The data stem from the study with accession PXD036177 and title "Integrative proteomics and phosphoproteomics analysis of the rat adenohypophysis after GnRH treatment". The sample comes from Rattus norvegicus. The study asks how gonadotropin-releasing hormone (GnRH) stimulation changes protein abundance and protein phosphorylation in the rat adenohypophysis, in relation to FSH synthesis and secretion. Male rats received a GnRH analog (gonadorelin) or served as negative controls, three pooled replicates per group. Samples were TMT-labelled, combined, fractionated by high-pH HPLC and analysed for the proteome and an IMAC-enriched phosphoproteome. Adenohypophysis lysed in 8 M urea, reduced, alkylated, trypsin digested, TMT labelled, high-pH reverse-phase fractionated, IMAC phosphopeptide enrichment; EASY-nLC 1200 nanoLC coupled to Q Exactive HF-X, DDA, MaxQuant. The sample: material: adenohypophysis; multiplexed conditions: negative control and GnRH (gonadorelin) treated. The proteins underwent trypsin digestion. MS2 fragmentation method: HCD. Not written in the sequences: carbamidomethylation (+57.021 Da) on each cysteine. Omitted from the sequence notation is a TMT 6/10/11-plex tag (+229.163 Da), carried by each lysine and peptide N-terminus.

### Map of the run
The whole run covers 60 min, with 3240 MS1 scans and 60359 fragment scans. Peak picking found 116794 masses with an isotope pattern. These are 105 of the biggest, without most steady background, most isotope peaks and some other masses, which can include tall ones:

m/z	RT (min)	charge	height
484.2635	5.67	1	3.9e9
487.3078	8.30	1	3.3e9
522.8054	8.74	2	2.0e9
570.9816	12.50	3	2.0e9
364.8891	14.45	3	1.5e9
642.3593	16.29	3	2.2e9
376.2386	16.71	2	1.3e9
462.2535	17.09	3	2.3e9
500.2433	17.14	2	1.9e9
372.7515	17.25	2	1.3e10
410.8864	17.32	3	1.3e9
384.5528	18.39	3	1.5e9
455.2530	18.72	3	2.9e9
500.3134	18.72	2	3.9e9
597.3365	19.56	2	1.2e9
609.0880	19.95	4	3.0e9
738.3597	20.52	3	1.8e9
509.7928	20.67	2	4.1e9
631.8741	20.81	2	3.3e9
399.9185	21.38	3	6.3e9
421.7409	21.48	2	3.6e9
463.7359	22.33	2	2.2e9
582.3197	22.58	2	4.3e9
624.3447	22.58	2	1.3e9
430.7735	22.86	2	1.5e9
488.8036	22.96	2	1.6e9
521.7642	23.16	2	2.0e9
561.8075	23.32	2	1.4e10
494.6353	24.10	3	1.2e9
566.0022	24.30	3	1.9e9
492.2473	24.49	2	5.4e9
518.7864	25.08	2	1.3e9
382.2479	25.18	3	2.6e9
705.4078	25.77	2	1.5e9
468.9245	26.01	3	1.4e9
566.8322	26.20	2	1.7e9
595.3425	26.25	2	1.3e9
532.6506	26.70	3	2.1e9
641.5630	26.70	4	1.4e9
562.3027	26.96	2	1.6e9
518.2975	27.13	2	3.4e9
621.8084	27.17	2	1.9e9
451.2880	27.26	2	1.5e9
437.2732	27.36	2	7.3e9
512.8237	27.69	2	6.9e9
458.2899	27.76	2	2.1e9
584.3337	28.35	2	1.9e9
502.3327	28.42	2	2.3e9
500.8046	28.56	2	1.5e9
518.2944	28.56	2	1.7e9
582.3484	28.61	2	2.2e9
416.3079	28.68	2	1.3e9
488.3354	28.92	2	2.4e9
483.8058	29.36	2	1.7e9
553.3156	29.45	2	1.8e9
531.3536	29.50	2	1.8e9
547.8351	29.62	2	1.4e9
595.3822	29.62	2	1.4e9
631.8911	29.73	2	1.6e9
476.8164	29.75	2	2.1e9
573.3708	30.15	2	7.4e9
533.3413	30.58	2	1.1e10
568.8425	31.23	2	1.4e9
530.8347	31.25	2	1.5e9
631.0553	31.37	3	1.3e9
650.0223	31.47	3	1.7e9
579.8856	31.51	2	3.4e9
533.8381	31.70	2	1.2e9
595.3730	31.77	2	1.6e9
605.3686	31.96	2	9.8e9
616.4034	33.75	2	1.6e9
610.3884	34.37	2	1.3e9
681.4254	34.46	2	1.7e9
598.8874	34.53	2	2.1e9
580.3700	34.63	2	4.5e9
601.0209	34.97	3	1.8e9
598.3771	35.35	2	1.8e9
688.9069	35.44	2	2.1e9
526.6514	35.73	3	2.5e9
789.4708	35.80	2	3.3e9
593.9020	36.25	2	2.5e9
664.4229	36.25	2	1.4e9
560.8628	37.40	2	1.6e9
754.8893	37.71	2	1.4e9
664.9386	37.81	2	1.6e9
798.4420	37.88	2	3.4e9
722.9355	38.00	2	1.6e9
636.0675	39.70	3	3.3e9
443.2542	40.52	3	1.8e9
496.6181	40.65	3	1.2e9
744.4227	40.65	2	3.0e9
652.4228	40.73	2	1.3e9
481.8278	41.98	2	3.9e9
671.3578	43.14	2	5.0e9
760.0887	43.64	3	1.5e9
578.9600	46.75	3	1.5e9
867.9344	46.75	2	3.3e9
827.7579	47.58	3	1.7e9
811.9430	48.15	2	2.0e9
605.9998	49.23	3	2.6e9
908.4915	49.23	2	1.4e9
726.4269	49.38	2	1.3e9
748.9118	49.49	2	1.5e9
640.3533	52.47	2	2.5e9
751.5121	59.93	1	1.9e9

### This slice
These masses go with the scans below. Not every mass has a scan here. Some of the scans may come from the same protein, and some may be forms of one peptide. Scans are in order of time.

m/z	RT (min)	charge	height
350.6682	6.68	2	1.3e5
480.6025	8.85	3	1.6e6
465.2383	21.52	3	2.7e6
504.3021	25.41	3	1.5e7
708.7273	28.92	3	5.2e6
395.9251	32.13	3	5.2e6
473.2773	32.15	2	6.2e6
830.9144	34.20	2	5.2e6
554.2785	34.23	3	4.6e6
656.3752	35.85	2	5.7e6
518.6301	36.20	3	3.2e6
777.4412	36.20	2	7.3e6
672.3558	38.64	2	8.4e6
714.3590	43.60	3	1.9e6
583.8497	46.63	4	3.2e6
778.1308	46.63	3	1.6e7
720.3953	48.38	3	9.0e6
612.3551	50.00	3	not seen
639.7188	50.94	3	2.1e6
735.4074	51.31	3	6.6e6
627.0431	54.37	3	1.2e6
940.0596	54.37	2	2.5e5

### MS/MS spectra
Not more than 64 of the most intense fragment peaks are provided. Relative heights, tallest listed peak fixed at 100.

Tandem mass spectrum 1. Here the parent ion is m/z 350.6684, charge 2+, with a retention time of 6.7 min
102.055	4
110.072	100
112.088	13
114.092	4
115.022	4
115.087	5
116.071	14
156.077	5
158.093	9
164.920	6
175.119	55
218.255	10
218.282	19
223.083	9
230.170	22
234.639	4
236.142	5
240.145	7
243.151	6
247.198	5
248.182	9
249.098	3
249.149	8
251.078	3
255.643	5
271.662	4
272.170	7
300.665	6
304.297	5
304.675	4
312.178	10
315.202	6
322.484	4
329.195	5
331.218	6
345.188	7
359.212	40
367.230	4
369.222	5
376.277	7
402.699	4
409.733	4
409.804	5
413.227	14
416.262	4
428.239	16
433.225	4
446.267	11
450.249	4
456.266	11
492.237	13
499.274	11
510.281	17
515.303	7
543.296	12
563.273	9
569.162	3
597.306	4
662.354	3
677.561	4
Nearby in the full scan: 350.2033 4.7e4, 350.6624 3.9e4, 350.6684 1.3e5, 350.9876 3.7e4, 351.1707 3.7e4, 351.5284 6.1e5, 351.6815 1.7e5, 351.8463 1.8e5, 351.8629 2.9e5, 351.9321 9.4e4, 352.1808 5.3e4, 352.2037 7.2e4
Plausible peptides: no peptide assigned

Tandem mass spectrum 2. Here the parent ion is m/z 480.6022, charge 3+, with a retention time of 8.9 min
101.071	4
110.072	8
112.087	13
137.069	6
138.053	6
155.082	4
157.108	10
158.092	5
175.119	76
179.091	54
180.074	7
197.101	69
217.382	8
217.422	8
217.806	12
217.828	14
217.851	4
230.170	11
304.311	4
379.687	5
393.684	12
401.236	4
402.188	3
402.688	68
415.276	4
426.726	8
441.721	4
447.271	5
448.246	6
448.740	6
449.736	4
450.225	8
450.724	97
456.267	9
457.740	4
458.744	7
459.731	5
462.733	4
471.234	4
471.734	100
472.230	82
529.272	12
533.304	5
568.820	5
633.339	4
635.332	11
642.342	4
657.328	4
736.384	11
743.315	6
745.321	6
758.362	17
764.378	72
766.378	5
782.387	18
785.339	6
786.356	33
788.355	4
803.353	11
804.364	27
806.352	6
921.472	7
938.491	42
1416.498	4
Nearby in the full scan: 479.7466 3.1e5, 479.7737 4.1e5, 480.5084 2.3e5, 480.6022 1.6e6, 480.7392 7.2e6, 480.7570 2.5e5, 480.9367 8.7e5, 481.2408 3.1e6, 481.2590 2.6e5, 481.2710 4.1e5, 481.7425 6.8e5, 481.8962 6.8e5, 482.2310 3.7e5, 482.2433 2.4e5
Plausible peptides:
1. RPNSVQPGAER (confidence 35%)
Source protein: Hexosyltransferase (Chpf, F7F860), if the peptide is right
Fragment assignments: 101.071 is Q immonium, 112.087 is R-NH3 immonium, 157.108 is y1-H2O+, 158.092 is y1-NH3+, 175.119 is y1+, 230.170 is tag ion, 456.267 is b6++, 529.272 is y5+, 533.304 is b8++, 568.820 is b9++, 633.339 is b10++, 657.328 is y6+

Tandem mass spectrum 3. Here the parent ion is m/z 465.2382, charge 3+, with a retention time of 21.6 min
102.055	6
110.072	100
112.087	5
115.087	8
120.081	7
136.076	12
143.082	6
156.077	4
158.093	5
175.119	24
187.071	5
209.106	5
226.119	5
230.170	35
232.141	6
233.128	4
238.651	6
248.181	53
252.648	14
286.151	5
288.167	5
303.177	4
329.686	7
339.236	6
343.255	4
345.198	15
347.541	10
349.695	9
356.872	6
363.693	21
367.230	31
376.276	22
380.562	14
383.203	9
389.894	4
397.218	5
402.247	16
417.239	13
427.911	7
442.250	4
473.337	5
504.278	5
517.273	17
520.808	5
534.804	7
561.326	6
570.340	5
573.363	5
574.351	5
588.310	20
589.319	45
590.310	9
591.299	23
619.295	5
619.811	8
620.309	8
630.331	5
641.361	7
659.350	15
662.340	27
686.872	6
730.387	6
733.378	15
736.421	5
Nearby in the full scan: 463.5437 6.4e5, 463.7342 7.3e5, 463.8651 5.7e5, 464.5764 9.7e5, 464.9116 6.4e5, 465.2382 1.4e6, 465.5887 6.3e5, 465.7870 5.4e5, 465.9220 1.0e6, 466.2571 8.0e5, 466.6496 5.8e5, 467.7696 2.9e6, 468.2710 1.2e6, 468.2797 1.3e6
Plausible peptides: unidentified
Seems to contain ions of: MTEAAAADVQR, charge 3, m/z 464.58; its peaks: 175.119 is y1+, 303.177 is y2+, 402.247 is y3+, 517.273 is y4+, 588.310 is y5+, 591.299 is b3+, 659.350 is y6+, 662.340 is b4+, 730.387 is y7+, 733.378 is b5+

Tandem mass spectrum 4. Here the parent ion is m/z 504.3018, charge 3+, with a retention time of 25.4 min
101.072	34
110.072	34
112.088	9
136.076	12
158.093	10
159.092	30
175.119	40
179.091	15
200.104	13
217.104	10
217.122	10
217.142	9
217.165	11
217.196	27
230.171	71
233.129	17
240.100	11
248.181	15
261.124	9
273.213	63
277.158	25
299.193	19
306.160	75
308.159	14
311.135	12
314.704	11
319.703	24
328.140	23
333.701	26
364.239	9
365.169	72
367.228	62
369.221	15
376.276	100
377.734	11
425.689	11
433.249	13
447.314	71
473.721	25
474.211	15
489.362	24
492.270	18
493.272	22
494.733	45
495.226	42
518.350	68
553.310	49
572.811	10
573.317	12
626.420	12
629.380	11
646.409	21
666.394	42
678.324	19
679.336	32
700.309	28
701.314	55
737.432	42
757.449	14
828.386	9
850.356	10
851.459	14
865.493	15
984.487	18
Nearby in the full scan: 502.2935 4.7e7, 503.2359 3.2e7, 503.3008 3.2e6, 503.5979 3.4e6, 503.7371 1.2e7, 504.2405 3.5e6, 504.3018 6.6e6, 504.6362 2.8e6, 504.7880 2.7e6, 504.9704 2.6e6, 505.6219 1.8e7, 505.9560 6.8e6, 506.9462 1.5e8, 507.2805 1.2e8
Plausible peptides:
1. HWLAQQAAK (confidence 99%)
Source protein: Large ribosomal subunit protein bL9m (Mrpl9, Q641X9)
Fragment assignments: 101.072 is Q immonium, 110.072 is H immonium, 159.092 is W immonium, 230.171 is tag ion, 277.158 is b2++, 333.701 is b3++, 367.228 is b1+, 369.221 is b4++, 376.276 is y1+, 433.249 is b5++, 447.314 is y2+, 518.350 is y3+, 553.310 is b2+, 629.380 is y4-NH3+, 646.409 is y4+, 666.394 is b3+, 737.432 is b4+, 757.449 is y5-NH3+, 865.493 is b5+

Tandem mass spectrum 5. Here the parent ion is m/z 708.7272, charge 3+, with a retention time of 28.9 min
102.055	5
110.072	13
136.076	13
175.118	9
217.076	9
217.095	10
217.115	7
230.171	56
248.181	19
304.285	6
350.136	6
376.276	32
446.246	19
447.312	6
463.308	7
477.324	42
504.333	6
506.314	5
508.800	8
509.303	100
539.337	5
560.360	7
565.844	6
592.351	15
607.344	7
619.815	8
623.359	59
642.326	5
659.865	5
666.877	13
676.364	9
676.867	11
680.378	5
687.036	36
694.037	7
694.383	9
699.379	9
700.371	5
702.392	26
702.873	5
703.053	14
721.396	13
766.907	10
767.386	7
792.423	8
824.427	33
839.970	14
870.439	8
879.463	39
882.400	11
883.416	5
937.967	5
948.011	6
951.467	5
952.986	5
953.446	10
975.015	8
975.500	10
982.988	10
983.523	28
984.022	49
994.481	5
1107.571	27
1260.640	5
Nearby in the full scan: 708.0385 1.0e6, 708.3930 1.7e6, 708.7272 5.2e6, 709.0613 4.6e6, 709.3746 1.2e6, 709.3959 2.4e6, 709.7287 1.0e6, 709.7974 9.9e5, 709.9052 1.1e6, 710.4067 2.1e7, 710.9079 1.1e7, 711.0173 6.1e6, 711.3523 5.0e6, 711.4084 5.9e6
Plausible peptides:
1. TDKVDLDSAEDTK (confidence 99%)
Source protein: DENN domain containing 4C (Dennd4c, A0ABK0L1E9)
Fragment assignments: 102.055 is E immonium, 230.171 is tag ion, 376.276 is y1+, 446.246 is b2+, 477.324 is y2+, 509.303 is b5++, 565.844 is b6++, 592.351 is y3+, 623.359 is b7++, 666.877 is b8++, 702.392 is b9++, 703.053 is p-NH3+++, 721.396 is y4+, 766.907 is b10++, 792.423 is y5+, 824.427 is b11++, 839.970 is y11++, 879.463 is y6+, 994.481 is y7+, 1107.571 is y8+

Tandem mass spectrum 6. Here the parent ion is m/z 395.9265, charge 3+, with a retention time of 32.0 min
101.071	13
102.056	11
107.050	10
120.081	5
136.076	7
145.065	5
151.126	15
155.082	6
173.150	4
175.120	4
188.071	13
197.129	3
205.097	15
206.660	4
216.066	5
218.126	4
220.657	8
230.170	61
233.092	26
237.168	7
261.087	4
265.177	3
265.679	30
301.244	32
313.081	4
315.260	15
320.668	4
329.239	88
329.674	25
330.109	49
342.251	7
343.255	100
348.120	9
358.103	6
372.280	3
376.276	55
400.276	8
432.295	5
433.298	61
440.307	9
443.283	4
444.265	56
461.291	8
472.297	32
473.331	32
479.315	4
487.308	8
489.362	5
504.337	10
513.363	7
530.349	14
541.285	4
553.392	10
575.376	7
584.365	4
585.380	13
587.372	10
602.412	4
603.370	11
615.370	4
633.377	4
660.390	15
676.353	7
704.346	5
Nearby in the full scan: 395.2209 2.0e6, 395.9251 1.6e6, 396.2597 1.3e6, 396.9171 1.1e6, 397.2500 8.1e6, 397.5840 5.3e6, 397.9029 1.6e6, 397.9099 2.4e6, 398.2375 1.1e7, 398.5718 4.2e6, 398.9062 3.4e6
Plausible peptides: none found

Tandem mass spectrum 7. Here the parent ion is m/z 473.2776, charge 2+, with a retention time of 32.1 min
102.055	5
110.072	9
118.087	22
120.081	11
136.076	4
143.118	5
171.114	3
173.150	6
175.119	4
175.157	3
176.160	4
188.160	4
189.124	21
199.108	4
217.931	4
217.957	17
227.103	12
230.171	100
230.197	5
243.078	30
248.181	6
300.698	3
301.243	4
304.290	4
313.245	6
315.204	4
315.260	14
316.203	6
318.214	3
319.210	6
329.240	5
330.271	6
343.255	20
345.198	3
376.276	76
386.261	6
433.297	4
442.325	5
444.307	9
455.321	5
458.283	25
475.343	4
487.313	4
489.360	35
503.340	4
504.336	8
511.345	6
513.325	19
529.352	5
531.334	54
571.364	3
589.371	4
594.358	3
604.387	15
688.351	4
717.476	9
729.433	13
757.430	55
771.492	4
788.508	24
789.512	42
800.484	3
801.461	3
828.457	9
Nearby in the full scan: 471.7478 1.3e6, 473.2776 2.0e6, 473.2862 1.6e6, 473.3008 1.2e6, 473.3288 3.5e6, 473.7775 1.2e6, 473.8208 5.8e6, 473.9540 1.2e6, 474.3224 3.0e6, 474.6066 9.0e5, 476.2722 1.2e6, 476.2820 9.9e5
Plausible peptides:
1. ITSPEAV (confidence 95%)
Source protein: Large ribosomal subunit protein bL9m (Mrpl9, Q641X9)
Fragment assignments: 102.055 is E immonium, 118.087 is y1+, 171.114 is y2-H2O+, 189.124 is y2+, 230.171 is tag ion, 315.260 is a1+, 343.255 is b1+, 444.307 is b2+, 503.340 is a3+, 513.325 is b3-H2O+, 531.334 is b3+, 729.433 is a5+, 757.430 is b5+, 828.457 is b6+

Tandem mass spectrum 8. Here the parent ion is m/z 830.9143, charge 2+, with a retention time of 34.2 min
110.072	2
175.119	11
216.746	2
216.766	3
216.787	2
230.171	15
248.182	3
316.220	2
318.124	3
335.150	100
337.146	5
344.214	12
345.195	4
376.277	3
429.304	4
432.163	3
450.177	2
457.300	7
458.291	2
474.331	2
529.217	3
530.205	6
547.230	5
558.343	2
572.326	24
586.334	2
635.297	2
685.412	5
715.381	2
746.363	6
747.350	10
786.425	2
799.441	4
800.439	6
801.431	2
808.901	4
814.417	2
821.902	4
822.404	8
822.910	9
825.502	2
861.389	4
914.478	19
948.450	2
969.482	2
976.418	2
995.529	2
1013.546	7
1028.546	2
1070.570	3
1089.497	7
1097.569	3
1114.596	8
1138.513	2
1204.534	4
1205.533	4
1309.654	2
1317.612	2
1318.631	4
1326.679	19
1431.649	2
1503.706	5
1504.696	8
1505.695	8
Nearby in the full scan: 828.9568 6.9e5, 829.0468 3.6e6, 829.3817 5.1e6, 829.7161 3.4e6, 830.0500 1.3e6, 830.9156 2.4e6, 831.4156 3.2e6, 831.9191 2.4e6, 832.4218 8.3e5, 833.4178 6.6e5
Plausible peptides:
1. NIDINDVTPN(+0.98)CR (confidence 98%)
Source protein: 26S proteasome regulatory subunit 8 (Psmc5, P62198)
Fragment assignments: 175.119 is y1+, 230.171 is tag ion, 316.220 is a1+, 318.124 is y2-NH3+, 335.150 is y2+, 344.214 is b1+, 429.304 is a2+, 432.163 is y3-H2O+, 450.177 is y3+, 457.300 is b2+, 529.217 is y4-H2O+, 530.205 is y4-NH3+, 547.230 is y4+, 572.326 is b3+, 685.412 is b4+, 747.350 is y6+, 821.902 is p-H2O++, 822.404 is p-NH3++, 822.910 is p-NH3++ M+1, 914.478 is b6+, 976.418 is y8+, 995.529 is b7-H2O+, 1013.546 is b7+, 1089.497 is y9+, 1097.569 is b8-NH3+, 1114.596 is b8+, 1204.534 is y10+, 1205.533 is y10+ M+1, 1309.654 is b10-NH3+, 1317.612 is y11+, 1326.679 is b10+

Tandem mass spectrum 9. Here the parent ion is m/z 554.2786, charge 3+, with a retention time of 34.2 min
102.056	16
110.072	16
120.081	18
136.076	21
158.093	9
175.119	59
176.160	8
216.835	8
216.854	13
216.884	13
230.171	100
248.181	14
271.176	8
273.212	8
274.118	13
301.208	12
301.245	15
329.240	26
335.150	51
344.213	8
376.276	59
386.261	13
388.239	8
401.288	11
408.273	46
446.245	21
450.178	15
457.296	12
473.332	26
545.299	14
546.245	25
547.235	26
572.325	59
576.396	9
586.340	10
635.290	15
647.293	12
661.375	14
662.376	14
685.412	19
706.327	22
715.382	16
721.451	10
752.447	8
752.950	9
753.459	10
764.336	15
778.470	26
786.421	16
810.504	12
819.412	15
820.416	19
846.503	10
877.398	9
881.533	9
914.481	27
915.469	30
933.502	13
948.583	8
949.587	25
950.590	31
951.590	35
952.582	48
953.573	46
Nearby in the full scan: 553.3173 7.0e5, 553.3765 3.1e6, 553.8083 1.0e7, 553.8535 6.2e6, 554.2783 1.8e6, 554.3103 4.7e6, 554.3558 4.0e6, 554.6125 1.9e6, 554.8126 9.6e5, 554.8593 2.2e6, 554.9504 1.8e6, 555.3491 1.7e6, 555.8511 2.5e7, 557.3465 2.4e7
Same neutral mass as scan 8, in a different charge state and at about the same time. The peaks in common include scan 8's b2+, b3+, b4+, b6+, y1+, y2+, y3+ and y4+.
Plausible peptides:
1. NIDINDVTPN(+0.98)CR (confidence 85%)
2. NIDIN(+0.98)DVTPNCR (confidence 10%)
Source protein: 26S proteasome regulatory subunit 8 (Psmc5, P62198)
Fragment assignments, taking the likeliest candidate: 158.093 is y1-NH3+, 175.119 is y1+, 230.171 is tag ion, 274.118 is y4++, 335.150 is y2+, 344.213 is b1+, 450.178 is y3+, 457.296 is b2+, 547.235 is y4+, 572.325 is b3+, 685.412 is b4+, 914.481 is b6+

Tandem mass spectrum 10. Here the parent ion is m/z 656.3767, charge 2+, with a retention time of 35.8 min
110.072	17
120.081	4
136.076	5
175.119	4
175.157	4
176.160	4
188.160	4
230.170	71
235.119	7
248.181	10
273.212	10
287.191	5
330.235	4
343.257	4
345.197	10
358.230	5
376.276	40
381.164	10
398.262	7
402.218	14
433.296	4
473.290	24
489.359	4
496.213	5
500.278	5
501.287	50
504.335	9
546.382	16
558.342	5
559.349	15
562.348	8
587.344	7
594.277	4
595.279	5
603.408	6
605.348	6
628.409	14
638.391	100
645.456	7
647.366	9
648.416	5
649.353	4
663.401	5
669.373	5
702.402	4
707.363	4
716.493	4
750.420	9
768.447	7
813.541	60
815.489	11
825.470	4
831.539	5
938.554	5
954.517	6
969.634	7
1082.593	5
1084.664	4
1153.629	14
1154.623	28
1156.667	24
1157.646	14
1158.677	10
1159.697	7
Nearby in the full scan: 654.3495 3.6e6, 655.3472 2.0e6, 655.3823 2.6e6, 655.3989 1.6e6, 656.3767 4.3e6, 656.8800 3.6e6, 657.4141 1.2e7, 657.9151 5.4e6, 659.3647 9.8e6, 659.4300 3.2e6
Plausible peptides:
1. GAGFSTWK (confidence 90%)
Source protein: Zinc transporter ZIP11 (Slc39a11, Q6P6S2)
Fragment assignments: 120.081 is F immonium, 230.170 is tag ion, 287.191 is b1+, 330.235 is a2+, 358.230 is b2+, 376.276 is y1+, 562.348 is y2+, 647.366 is p-H2O++, 649.353 is b5+, 663.401 is y3+, 750.420 is y4+, 954.517 is y6+

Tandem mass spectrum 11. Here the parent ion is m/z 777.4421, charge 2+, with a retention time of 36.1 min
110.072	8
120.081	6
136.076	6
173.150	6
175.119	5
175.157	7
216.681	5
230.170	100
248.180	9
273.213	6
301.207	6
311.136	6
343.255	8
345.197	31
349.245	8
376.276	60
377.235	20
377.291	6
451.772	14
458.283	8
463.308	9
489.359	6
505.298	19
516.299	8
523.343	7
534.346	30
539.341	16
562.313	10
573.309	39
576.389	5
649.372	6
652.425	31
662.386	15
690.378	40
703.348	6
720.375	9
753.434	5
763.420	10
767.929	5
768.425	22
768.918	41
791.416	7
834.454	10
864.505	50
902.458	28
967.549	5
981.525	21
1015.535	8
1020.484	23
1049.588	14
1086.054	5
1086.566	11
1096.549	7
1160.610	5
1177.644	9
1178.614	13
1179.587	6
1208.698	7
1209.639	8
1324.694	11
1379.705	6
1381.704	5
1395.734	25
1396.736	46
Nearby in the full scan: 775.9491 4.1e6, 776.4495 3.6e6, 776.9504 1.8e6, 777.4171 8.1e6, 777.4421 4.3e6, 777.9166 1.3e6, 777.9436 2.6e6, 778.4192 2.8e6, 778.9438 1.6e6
Plausible peptides:
1. FQGQPDIYK (confidence 99%)
Source protein: Paired amphipathic helix protein Sin3a (Sin3a, D3ZBP2)
Fragment assignments: 120.081 is F immonium, 136.076 is Y immonium, 230.170 is tag ion, 349.245 is a1+, 376.276 is y1+, 377.235 is b1+, 505.298 is b2+, 539.341 is y2+, 562.313 is b3+, 652.425 is y3+, 662.386 is a4+, 690.378 is b4+, 864.505 is y5+, 902.458 is b6+, 1015.535 is b7+, 1049.588 is y7+, 1177.644 is y8+, 1178.614 is b8+

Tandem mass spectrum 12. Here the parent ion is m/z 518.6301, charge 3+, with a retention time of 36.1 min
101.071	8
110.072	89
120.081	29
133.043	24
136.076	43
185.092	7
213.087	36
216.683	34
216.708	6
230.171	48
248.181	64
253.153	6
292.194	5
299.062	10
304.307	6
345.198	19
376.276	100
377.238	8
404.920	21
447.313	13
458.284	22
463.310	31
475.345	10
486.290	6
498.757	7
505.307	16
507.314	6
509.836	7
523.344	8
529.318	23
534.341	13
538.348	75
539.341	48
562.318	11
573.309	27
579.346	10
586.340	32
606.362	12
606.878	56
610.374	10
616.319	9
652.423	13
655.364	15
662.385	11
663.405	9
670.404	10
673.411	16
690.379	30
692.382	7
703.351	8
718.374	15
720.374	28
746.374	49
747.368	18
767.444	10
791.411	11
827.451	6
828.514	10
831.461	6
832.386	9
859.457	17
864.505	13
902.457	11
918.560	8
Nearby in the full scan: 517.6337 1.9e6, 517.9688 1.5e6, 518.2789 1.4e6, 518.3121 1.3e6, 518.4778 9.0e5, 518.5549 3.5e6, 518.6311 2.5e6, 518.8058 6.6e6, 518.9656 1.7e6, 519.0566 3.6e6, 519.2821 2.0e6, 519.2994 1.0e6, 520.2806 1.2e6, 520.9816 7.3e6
The same neutral mass as scan 11, at another charge and at about the same time. Shared peaks include scan 11's b1+, b3+, b4+, b6+, y1+, y2+, y3+ and y5+.
Plausible peptides:
1. FQGQPDIYK (confidence 99%)
Source protein: Paired amphipathic helix protein Sin3a (Sin3a, D3ZBP2)
Fragment assignments: 101.071 is Q immonium, 120.081 is F immonium, 136.076 is Y immonium, 230.171 is tag ion, 376.276 is y1+, 377.238 is b1+, 539.341 is y2+, 562.318 is b3+, 652.423 is y3+, 662.385 is a4+, 690.379 is b4+, 767.444 is y4+, 864.505 is y5+, 902.457 is b6+

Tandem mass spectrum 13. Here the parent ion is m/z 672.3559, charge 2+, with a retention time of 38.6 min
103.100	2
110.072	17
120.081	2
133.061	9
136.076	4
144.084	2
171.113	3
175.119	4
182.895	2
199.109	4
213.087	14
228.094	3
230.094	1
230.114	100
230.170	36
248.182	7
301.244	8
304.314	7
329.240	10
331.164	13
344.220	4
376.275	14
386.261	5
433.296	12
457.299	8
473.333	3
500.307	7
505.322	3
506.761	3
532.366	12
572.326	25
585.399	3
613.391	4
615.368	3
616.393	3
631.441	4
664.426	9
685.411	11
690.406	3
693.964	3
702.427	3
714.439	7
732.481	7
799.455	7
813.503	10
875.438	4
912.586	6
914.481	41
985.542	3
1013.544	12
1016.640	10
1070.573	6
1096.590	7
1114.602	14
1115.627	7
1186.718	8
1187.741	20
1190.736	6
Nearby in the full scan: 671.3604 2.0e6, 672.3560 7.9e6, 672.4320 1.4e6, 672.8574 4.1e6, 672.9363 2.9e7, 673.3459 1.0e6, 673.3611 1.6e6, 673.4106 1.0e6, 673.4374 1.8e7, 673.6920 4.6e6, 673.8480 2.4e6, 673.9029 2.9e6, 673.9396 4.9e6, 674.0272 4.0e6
Compared with scan 9, the neutral mass is about 317.12 Da lighter. Shared peaks include that scan's b1+, b2+, b3+, b4+ and b6+. Moved by the same mass: that scan's y3+ to 133.061 (y1+ here), y4+ to 230.114 (y2+ here).
Plausible peptides:
1. NIDINDVTPN (confidence 99%)
Source protein: 26S proteasome regulatory subunit 8 (Psmc5, P62198)
Fragment assignments: 133.061 is y1+, 171.113 is internal TP-CO, 199.109 is internal TP, 213.087 is y2-NH3+, 230.114 is y2+, 230.170 is tag ion, 331.164 is y3+, 344.220 is b1+, 457.299 is b2+, 572.326 is b3+, 685.411 is b4+, 799.455 is b5+, 914.481 is b6+, 1013.544 is b7+, 1096.590 is b8-H2O+, 1114.602 is b8+

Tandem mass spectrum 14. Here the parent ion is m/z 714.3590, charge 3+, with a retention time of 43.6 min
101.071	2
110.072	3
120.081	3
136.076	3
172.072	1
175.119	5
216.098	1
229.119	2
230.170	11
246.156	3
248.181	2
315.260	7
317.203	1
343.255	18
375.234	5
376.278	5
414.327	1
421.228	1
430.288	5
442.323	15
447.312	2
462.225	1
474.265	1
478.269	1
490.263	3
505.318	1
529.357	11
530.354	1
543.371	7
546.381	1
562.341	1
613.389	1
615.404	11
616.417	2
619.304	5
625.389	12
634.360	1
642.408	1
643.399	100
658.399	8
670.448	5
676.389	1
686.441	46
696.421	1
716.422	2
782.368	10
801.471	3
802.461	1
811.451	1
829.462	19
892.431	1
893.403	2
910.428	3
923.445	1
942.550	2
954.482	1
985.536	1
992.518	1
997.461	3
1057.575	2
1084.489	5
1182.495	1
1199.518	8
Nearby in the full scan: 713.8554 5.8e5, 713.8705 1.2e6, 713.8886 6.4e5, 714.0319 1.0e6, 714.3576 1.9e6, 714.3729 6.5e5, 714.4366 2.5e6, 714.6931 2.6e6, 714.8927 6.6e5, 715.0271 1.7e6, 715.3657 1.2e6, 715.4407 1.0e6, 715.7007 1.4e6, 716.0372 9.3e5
Plausible peptides:
1. SLLDGNIDSSQYEDSLR (confidence 99%)
Source protein: Paired amphipathic helix protein Sin3a (Sin3a, D3ZBP2)
Fragment assignments: 101.071 is Q immonium, 136.076 is Y immonium, 175.119 is y1+, 230.170 is tag ion, 317.203 is b1+, 375.234 is y3+, 430.288 is b2+, 490.263 is y4+, 543.371 is b3+, 619.304 is y5+, 658.399 is b4+, 782.368 is y6+, 801.471 is a6+, 811.451 is b6-H2O+, 829.462 is b6+, 893.403 is y7-NH3+, 910.428 is y7+, 942.550 is b7+, 997.461 is y8+, 1057.575 is b8+, 1084.489 is y9+, 1182.495 is y10-NH3+, 1199.518 is y10+

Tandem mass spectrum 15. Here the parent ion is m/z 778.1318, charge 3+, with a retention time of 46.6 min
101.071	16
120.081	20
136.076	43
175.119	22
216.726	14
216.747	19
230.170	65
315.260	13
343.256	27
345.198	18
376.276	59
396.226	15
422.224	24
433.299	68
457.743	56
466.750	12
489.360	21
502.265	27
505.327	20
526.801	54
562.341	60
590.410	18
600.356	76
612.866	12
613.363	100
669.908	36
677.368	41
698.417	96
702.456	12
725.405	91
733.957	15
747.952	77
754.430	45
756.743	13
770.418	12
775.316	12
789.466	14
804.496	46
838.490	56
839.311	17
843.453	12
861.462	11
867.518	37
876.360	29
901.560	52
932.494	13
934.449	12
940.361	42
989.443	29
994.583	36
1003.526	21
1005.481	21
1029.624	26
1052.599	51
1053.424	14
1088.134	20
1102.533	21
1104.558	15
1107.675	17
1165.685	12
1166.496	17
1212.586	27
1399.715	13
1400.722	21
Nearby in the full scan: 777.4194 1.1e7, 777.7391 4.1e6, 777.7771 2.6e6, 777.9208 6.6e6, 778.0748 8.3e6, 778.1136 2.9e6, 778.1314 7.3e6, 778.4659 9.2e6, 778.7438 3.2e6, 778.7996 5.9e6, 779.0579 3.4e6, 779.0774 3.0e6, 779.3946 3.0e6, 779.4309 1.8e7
Plausible peptides:
1. DKPPLTDIGVLYEGK (confidence 99%)
Source protein: DENN domain containing 4C (Dennd4c, A0ABK0L1E9)
Fragment assignments: 136.076 is Y immonium, 230.170 is tag ion, 345.198 is b1+, 376.276 is y1+, 433.299 is y2+, 505.327 is b5++, 562.341 is y3+, 613.363 is b7++, 669.908 is b8++, 698.417 is b9++, 702.456 is b2+, 725.405 is y4+, 747.952 is b10++, 804.496 is b11++, 838.490 is y5+, 994.583 is y7+

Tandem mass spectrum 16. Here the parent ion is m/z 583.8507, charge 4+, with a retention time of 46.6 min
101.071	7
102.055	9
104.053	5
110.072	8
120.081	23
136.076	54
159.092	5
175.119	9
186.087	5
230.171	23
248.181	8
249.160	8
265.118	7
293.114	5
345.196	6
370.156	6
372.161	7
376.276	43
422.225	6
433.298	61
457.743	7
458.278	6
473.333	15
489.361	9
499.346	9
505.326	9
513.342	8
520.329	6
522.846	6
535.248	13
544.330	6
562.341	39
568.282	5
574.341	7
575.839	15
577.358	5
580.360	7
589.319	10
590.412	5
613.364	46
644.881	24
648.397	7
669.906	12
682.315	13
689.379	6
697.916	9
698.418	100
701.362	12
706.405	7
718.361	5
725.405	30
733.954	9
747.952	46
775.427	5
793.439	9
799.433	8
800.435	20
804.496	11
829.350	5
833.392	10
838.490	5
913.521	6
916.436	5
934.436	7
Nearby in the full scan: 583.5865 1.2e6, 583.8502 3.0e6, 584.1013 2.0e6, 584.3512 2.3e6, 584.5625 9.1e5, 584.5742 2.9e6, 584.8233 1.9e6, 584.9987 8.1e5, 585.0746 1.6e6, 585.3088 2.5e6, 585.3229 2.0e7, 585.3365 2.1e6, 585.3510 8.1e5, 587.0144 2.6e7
Same neutral mass as scan 15, in a different charge state and at about the same time. Shared peaks include that scan's b9++, b10++, b11++, y1+, y2+, y3+, y4+ and y5+.
Plausible peptides:
1. DKPPLTDIGVLYEGK (confidence 99%)
Source protein: DENN domain containing 4C (Dennd4c, A0ABK0L1E9)
Fragment assignments: 102.055 is E immonium, 136.076 is Y immonium, 230.171 is tag ion, 265.118 is internal YE-CO, 293.114 is internal YE, 345.196 is b1+, 376.276 is y1+, 433.298 is y2+, 505.326 is b5++, 544.330 is y3-H2O+, 562.341 is y3+, 613.364 is b7++, 669.906 is b8++, 698.418 is b9++, 725.405 is y4+, 747.952 is b10++, 804.496 is b11++, 838.490 is y5+

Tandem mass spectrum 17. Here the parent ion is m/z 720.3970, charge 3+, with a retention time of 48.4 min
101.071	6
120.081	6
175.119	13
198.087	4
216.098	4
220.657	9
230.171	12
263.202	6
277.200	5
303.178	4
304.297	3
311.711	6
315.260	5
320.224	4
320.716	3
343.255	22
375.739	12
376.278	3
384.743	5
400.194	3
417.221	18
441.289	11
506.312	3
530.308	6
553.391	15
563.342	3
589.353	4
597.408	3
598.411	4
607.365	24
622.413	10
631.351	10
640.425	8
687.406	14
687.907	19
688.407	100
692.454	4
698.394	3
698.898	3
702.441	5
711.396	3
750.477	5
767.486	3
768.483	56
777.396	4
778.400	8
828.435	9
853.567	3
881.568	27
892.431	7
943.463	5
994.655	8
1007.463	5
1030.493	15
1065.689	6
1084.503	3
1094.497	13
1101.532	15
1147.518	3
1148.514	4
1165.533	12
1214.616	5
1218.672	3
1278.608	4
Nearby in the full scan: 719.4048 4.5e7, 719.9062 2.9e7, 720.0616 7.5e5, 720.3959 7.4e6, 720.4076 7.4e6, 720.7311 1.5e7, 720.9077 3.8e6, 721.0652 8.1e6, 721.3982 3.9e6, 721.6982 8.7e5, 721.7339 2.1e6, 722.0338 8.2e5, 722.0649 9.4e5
Plausible peptides:
1. IPLSQLLASDNM(+15.99)TINQR (confidence 99%)
Source protein: Extended synaptotagmin 2 (Esyt2, A0ABK0L8J3)
Fragment assignments: 101.071 is Q immonium, 175.119 is y1+, 198.087 is internal SQ-H2O, 216.098 is internal SQ, 230.171 is tag ion, 303.178 is y2+, 315.260 is a1+, 343.255 is b1+, 400.194 is y3-NH3+, 417.221 is y3+, 530.308 is y4+, 553.391 is b3+, 622.413 is b4-H2O+, 631.351 is y5+, 640.425 is b4+, 750.477 is b5-H2O+, 768.483 is b5+, 828.435 is y7-CH4SO+, 853.567 is a6+, 881.568 is b6+, 892.431 is y7+, 943.463 is y8-CH4SO+, 994.655 is b7+, 1007.463 is y8+, 1030.493 is y9-CH4SO+, 1065.689 is b8+, 1094.497 is y9+, 1101.532 is y10-CH4SO+, 1147.518 is y10-H2O+, 1165.533 is y10+, 1214.616 is y11-CH4SO+, 1278.608 is y11+

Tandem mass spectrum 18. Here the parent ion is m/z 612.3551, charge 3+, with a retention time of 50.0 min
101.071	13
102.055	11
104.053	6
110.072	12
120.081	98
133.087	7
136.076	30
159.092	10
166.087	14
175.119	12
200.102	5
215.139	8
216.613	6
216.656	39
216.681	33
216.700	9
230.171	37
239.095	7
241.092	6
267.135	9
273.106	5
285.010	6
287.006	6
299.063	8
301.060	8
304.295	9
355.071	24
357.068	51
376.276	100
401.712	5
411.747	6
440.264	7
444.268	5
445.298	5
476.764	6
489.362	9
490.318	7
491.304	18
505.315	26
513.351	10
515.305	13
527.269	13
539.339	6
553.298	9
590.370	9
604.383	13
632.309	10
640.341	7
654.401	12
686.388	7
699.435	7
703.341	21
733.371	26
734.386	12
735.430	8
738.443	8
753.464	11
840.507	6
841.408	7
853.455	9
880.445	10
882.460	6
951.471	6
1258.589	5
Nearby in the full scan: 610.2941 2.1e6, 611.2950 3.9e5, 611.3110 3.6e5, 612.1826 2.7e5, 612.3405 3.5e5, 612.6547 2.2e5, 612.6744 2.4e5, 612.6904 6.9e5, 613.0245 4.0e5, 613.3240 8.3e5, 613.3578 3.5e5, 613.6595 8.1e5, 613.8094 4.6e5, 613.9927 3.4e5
Plausible peptides:
1. VDPLVSLM(+15.99)MVEK (confidence 90%)
2. VDPLVSLMM(+15.99)VEK (confidence 10%)
Source protein: 26S proteasome regulatory subunit 8 (Psmc5, P62198)
Fragment assignments, taking the likeliest candidate: 102.055 is E immonium, 104.053 is M immonium, 230.171 is tag ion, 376.276 is y1+, 444.268 is b2+, 505.315 is y2+, 604.383 is y3+, 654.401 is b4+, 735.430 is y4+, 753.464 is b5+, 840.507 is b6+, 882.460 is y5+

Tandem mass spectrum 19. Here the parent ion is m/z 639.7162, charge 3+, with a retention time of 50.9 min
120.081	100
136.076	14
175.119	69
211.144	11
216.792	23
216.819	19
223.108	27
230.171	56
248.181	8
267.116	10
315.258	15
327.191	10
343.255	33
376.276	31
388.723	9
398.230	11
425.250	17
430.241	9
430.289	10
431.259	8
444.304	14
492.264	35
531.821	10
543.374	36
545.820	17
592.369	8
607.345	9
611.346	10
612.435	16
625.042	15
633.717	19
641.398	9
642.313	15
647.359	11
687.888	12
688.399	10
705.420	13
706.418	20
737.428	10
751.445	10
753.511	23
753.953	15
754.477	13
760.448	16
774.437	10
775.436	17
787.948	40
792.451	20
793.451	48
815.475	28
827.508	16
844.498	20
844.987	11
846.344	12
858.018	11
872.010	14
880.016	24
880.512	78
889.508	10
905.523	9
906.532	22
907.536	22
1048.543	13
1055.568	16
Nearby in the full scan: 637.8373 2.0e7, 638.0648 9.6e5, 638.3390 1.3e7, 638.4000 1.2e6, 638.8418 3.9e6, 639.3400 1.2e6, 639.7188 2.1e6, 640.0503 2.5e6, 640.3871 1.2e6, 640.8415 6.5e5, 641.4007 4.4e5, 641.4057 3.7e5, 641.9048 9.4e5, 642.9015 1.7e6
Plausible peptides:
1. ITVPLVSEVQIAQLR with a sodium ion in place of a proton (+21.982 Da); the site is not settled (confidence 40%)
Source protein: Extended synaptotagmin 2 (Esyt2, A0ABK0L8J3), if the peptide is right
Fragment assignments: 175.119 is y1+, 230.171 is tag ion, 315.258 is a1+, 343.255 is b1+, 444.304 is b2+, 543.374 is b3+, 633.717 is p-H2O+++, 687.888 is y12++, 737.428 is y13++, 753.511 is b5+, 787.948 is y14++, 827.508 is y7+, 1048.543 is y9-NH3+

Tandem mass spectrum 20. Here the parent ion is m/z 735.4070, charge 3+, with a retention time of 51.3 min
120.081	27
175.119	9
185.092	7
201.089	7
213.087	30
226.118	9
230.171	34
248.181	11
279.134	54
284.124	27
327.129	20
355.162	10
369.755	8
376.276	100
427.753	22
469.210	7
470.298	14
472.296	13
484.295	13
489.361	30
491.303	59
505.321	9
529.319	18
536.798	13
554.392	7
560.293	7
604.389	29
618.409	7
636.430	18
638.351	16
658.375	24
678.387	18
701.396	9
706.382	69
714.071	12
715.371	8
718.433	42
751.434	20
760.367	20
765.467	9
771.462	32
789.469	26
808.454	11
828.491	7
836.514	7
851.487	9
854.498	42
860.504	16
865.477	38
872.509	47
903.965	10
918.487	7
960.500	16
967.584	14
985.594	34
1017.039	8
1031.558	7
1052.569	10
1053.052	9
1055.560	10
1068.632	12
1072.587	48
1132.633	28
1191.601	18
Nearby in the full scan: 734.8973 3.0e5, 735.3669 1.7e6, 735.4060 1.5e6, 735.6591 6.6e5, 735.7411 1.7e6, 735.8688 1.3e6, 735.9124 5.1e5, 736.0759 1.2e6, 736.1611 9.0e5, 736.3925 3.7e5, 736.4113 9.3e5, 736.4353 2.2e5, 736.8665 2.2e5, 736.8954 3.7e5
Plausible peptides:
1. LEWLTLM(+15.99)PDAANLDK (confidence 99%)
Source protein: Extended synaptotagmin 2 (Esyt2, A0ABK0L8J3)
Fragment assignments: 185.092 is internal PD-CO, 213.087 is internal PD, 230.171 is tag ion, 284.124 is internal PDA, 355.162 is internal PDAA, 376.276 is y1+, 472.296 is b2+, 491.303 is y2+, 536.798 is y8++, 604.389 is y3+, 658.375 is b3+, 701.396 is y4-NH3+, 714.071 is p-CH4SO+++, 718.433 is y4+, 771.462 is b4+, 789.469 is y5+, 854.498 is b5-H2O+, 860.504 is y6+, 872.509 is b5+, 967.584 is b6-H2O+, 985.594 is b6+, 1055.560 is y8-NH3+, 1068.632 is b7-CH4SO+, 1072.587 is y8+, 1132.633 is b7+

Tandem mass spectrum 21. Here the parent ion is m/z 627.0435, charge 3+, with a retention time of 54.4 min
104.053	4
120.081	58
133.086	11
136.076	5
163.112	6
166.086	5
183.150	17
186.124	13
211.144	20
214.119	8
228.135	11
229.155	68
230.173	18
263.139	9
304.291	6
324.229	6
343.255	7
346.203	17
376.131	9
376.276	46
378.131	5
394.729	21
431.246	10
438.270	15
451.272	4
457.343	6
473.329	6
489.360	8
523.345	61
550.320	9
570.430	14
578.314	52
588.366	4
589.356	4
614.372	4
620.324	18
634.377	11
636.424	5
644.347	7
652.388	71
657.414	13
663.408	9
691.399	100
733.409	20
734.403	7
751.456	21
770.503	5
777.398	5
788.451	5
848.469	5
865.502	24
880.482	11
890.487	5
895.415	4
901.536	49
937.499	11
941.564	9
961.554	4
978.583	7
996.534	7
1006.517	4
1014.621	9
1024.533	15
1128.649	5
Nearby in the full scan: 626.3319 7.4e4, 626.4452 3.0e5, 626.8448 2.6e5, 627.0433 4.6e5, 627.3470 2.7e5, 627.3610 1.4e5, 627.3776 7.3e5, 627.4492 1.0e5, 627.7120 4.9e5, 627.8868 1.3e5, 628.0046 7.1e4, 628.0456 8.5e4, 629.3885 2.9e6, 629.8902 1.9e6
Plausible peptides:
1. SNFLPLLNVEFK (confidence 99%)
Source protein: DENN domain containing 4C (Dennd4c, A0ABK0L1E9)
Fragment assignments: 120.081 is F immonium, 183.150 is internal LP-CO, 186.124 is internal NV-CO, 211.144 is internal LP, 214.119 is internal NV, 228.135 is internal LN, 230.173 is tag ion, 324.229 is internal LPL, 376.276 is y1+, 431.246 is b2+, 438.270 is internal PLLN, 523.345 is y2+, 550.320 is a3+, 578.314 is b3+, 634.377 is y3-H2O+, 652.388 is y3+, 663.408 is a4+, 691.399 is b4+, 751.456 is y4+, 788.451 is b5+, 848.469 is y5-NH3+, 865.502 is y5+, 901.536 is b6+, 961.554 is y6-NH3+, 978.583 is y6+, 1014.621 is b7+

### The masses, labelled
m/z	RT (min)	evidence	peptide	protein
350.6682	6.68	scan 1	no label	-
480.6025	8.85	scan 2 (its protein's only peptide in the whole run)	RPNSVQPGAER (only a guess)	Chpf, if the peptide is right (rests on one peptide)
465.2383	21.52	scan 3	no label	-
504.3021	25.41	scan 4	HWLAQQAAK	Mrpl9
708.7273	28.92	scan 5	TDKVDLDSAEDTK	Dennd4c
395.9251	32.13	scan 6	no label	-
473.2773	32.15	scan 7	ITSPEAV	Mrpl9
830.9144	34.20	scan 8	NIDINDVTPN(+0.98)CR	Psmc5
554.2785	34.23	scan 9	NIDINDVTPN(+0.98)CR (site uncertain)	Psmc5
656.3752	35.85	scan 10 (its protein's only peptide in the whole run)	GAGFSTWK	Slc39a11 (rests on one peptide)
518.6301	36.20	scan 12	FQGQPDIYK	Sin3a
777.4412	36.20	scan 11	FQGQPDIYK	Sin3a
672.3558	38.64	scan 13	NIDINDVTPN	Psmc5
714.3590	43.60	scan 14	SLLDGNIDSSQYEDSLR	Sin3a
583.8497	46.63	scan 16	DKPPLTDIGVLYEGK	Dennd4c
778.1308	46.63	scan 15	DKPPLTDIGVLYEGK	Dennd4c
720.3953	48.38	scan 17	IPLSQLLASDNM(+15.99)TINQR	Esyt2
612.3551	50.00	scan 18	VDPLVSLM(+15.99)MVEK (site uncertain)	Psmc5
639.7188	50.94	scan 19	ITVPLVSEVQIAQLR with a sodium ion in place of a proton (+21.982 Da) (unlocalised) (only a guess)	Esyt2, if the peptide is right
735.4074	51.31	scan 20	LEWLTLM(+15.99)PDAANLDK	Esyt2
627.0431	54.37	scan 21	SNFLPLLNVEFK	Dennd4c
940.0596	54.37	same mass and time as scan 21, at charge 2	SNFLPLLNVEFK	Dennd4c

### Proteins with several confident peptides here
- Scans 4 and 7: 2 peptides of Large ribosomal subunit protein bL9m (Mrpl9, Q641X9). These scans cover residues 247-262 of its 262 residues.
- Scans 5, 15, 16 and 21: 3 peptides of DENN domain containing 4C (Dennd4c, A0ABK0L1E9). These scans cover residues 95-109, 661-673 and 1570-1581 of its 1951 residues.
- Scans 8, 9, 13 and 18: 3 peptides of 26S proteasome regulatory subunit 8 (Psmc5, P62198). These scans cover residues 102-113 and 131-142 of its 406 residues.
- Scans 11, 12 and 14: 2 peptides of Paired amphipathic helix protein Sin3a (Sin3a, D3ZBP2). These scans cover residues 318-326 and 969-985 of its 1277 residues.
- Scans 17 and 20: 2 peptides of Extended synaptotagmin 2 (Esyt2, A0ABK0L8J3). These scans cover residues 427-441 and 597-613 of its 900 residues. Scan 19 may belong here too.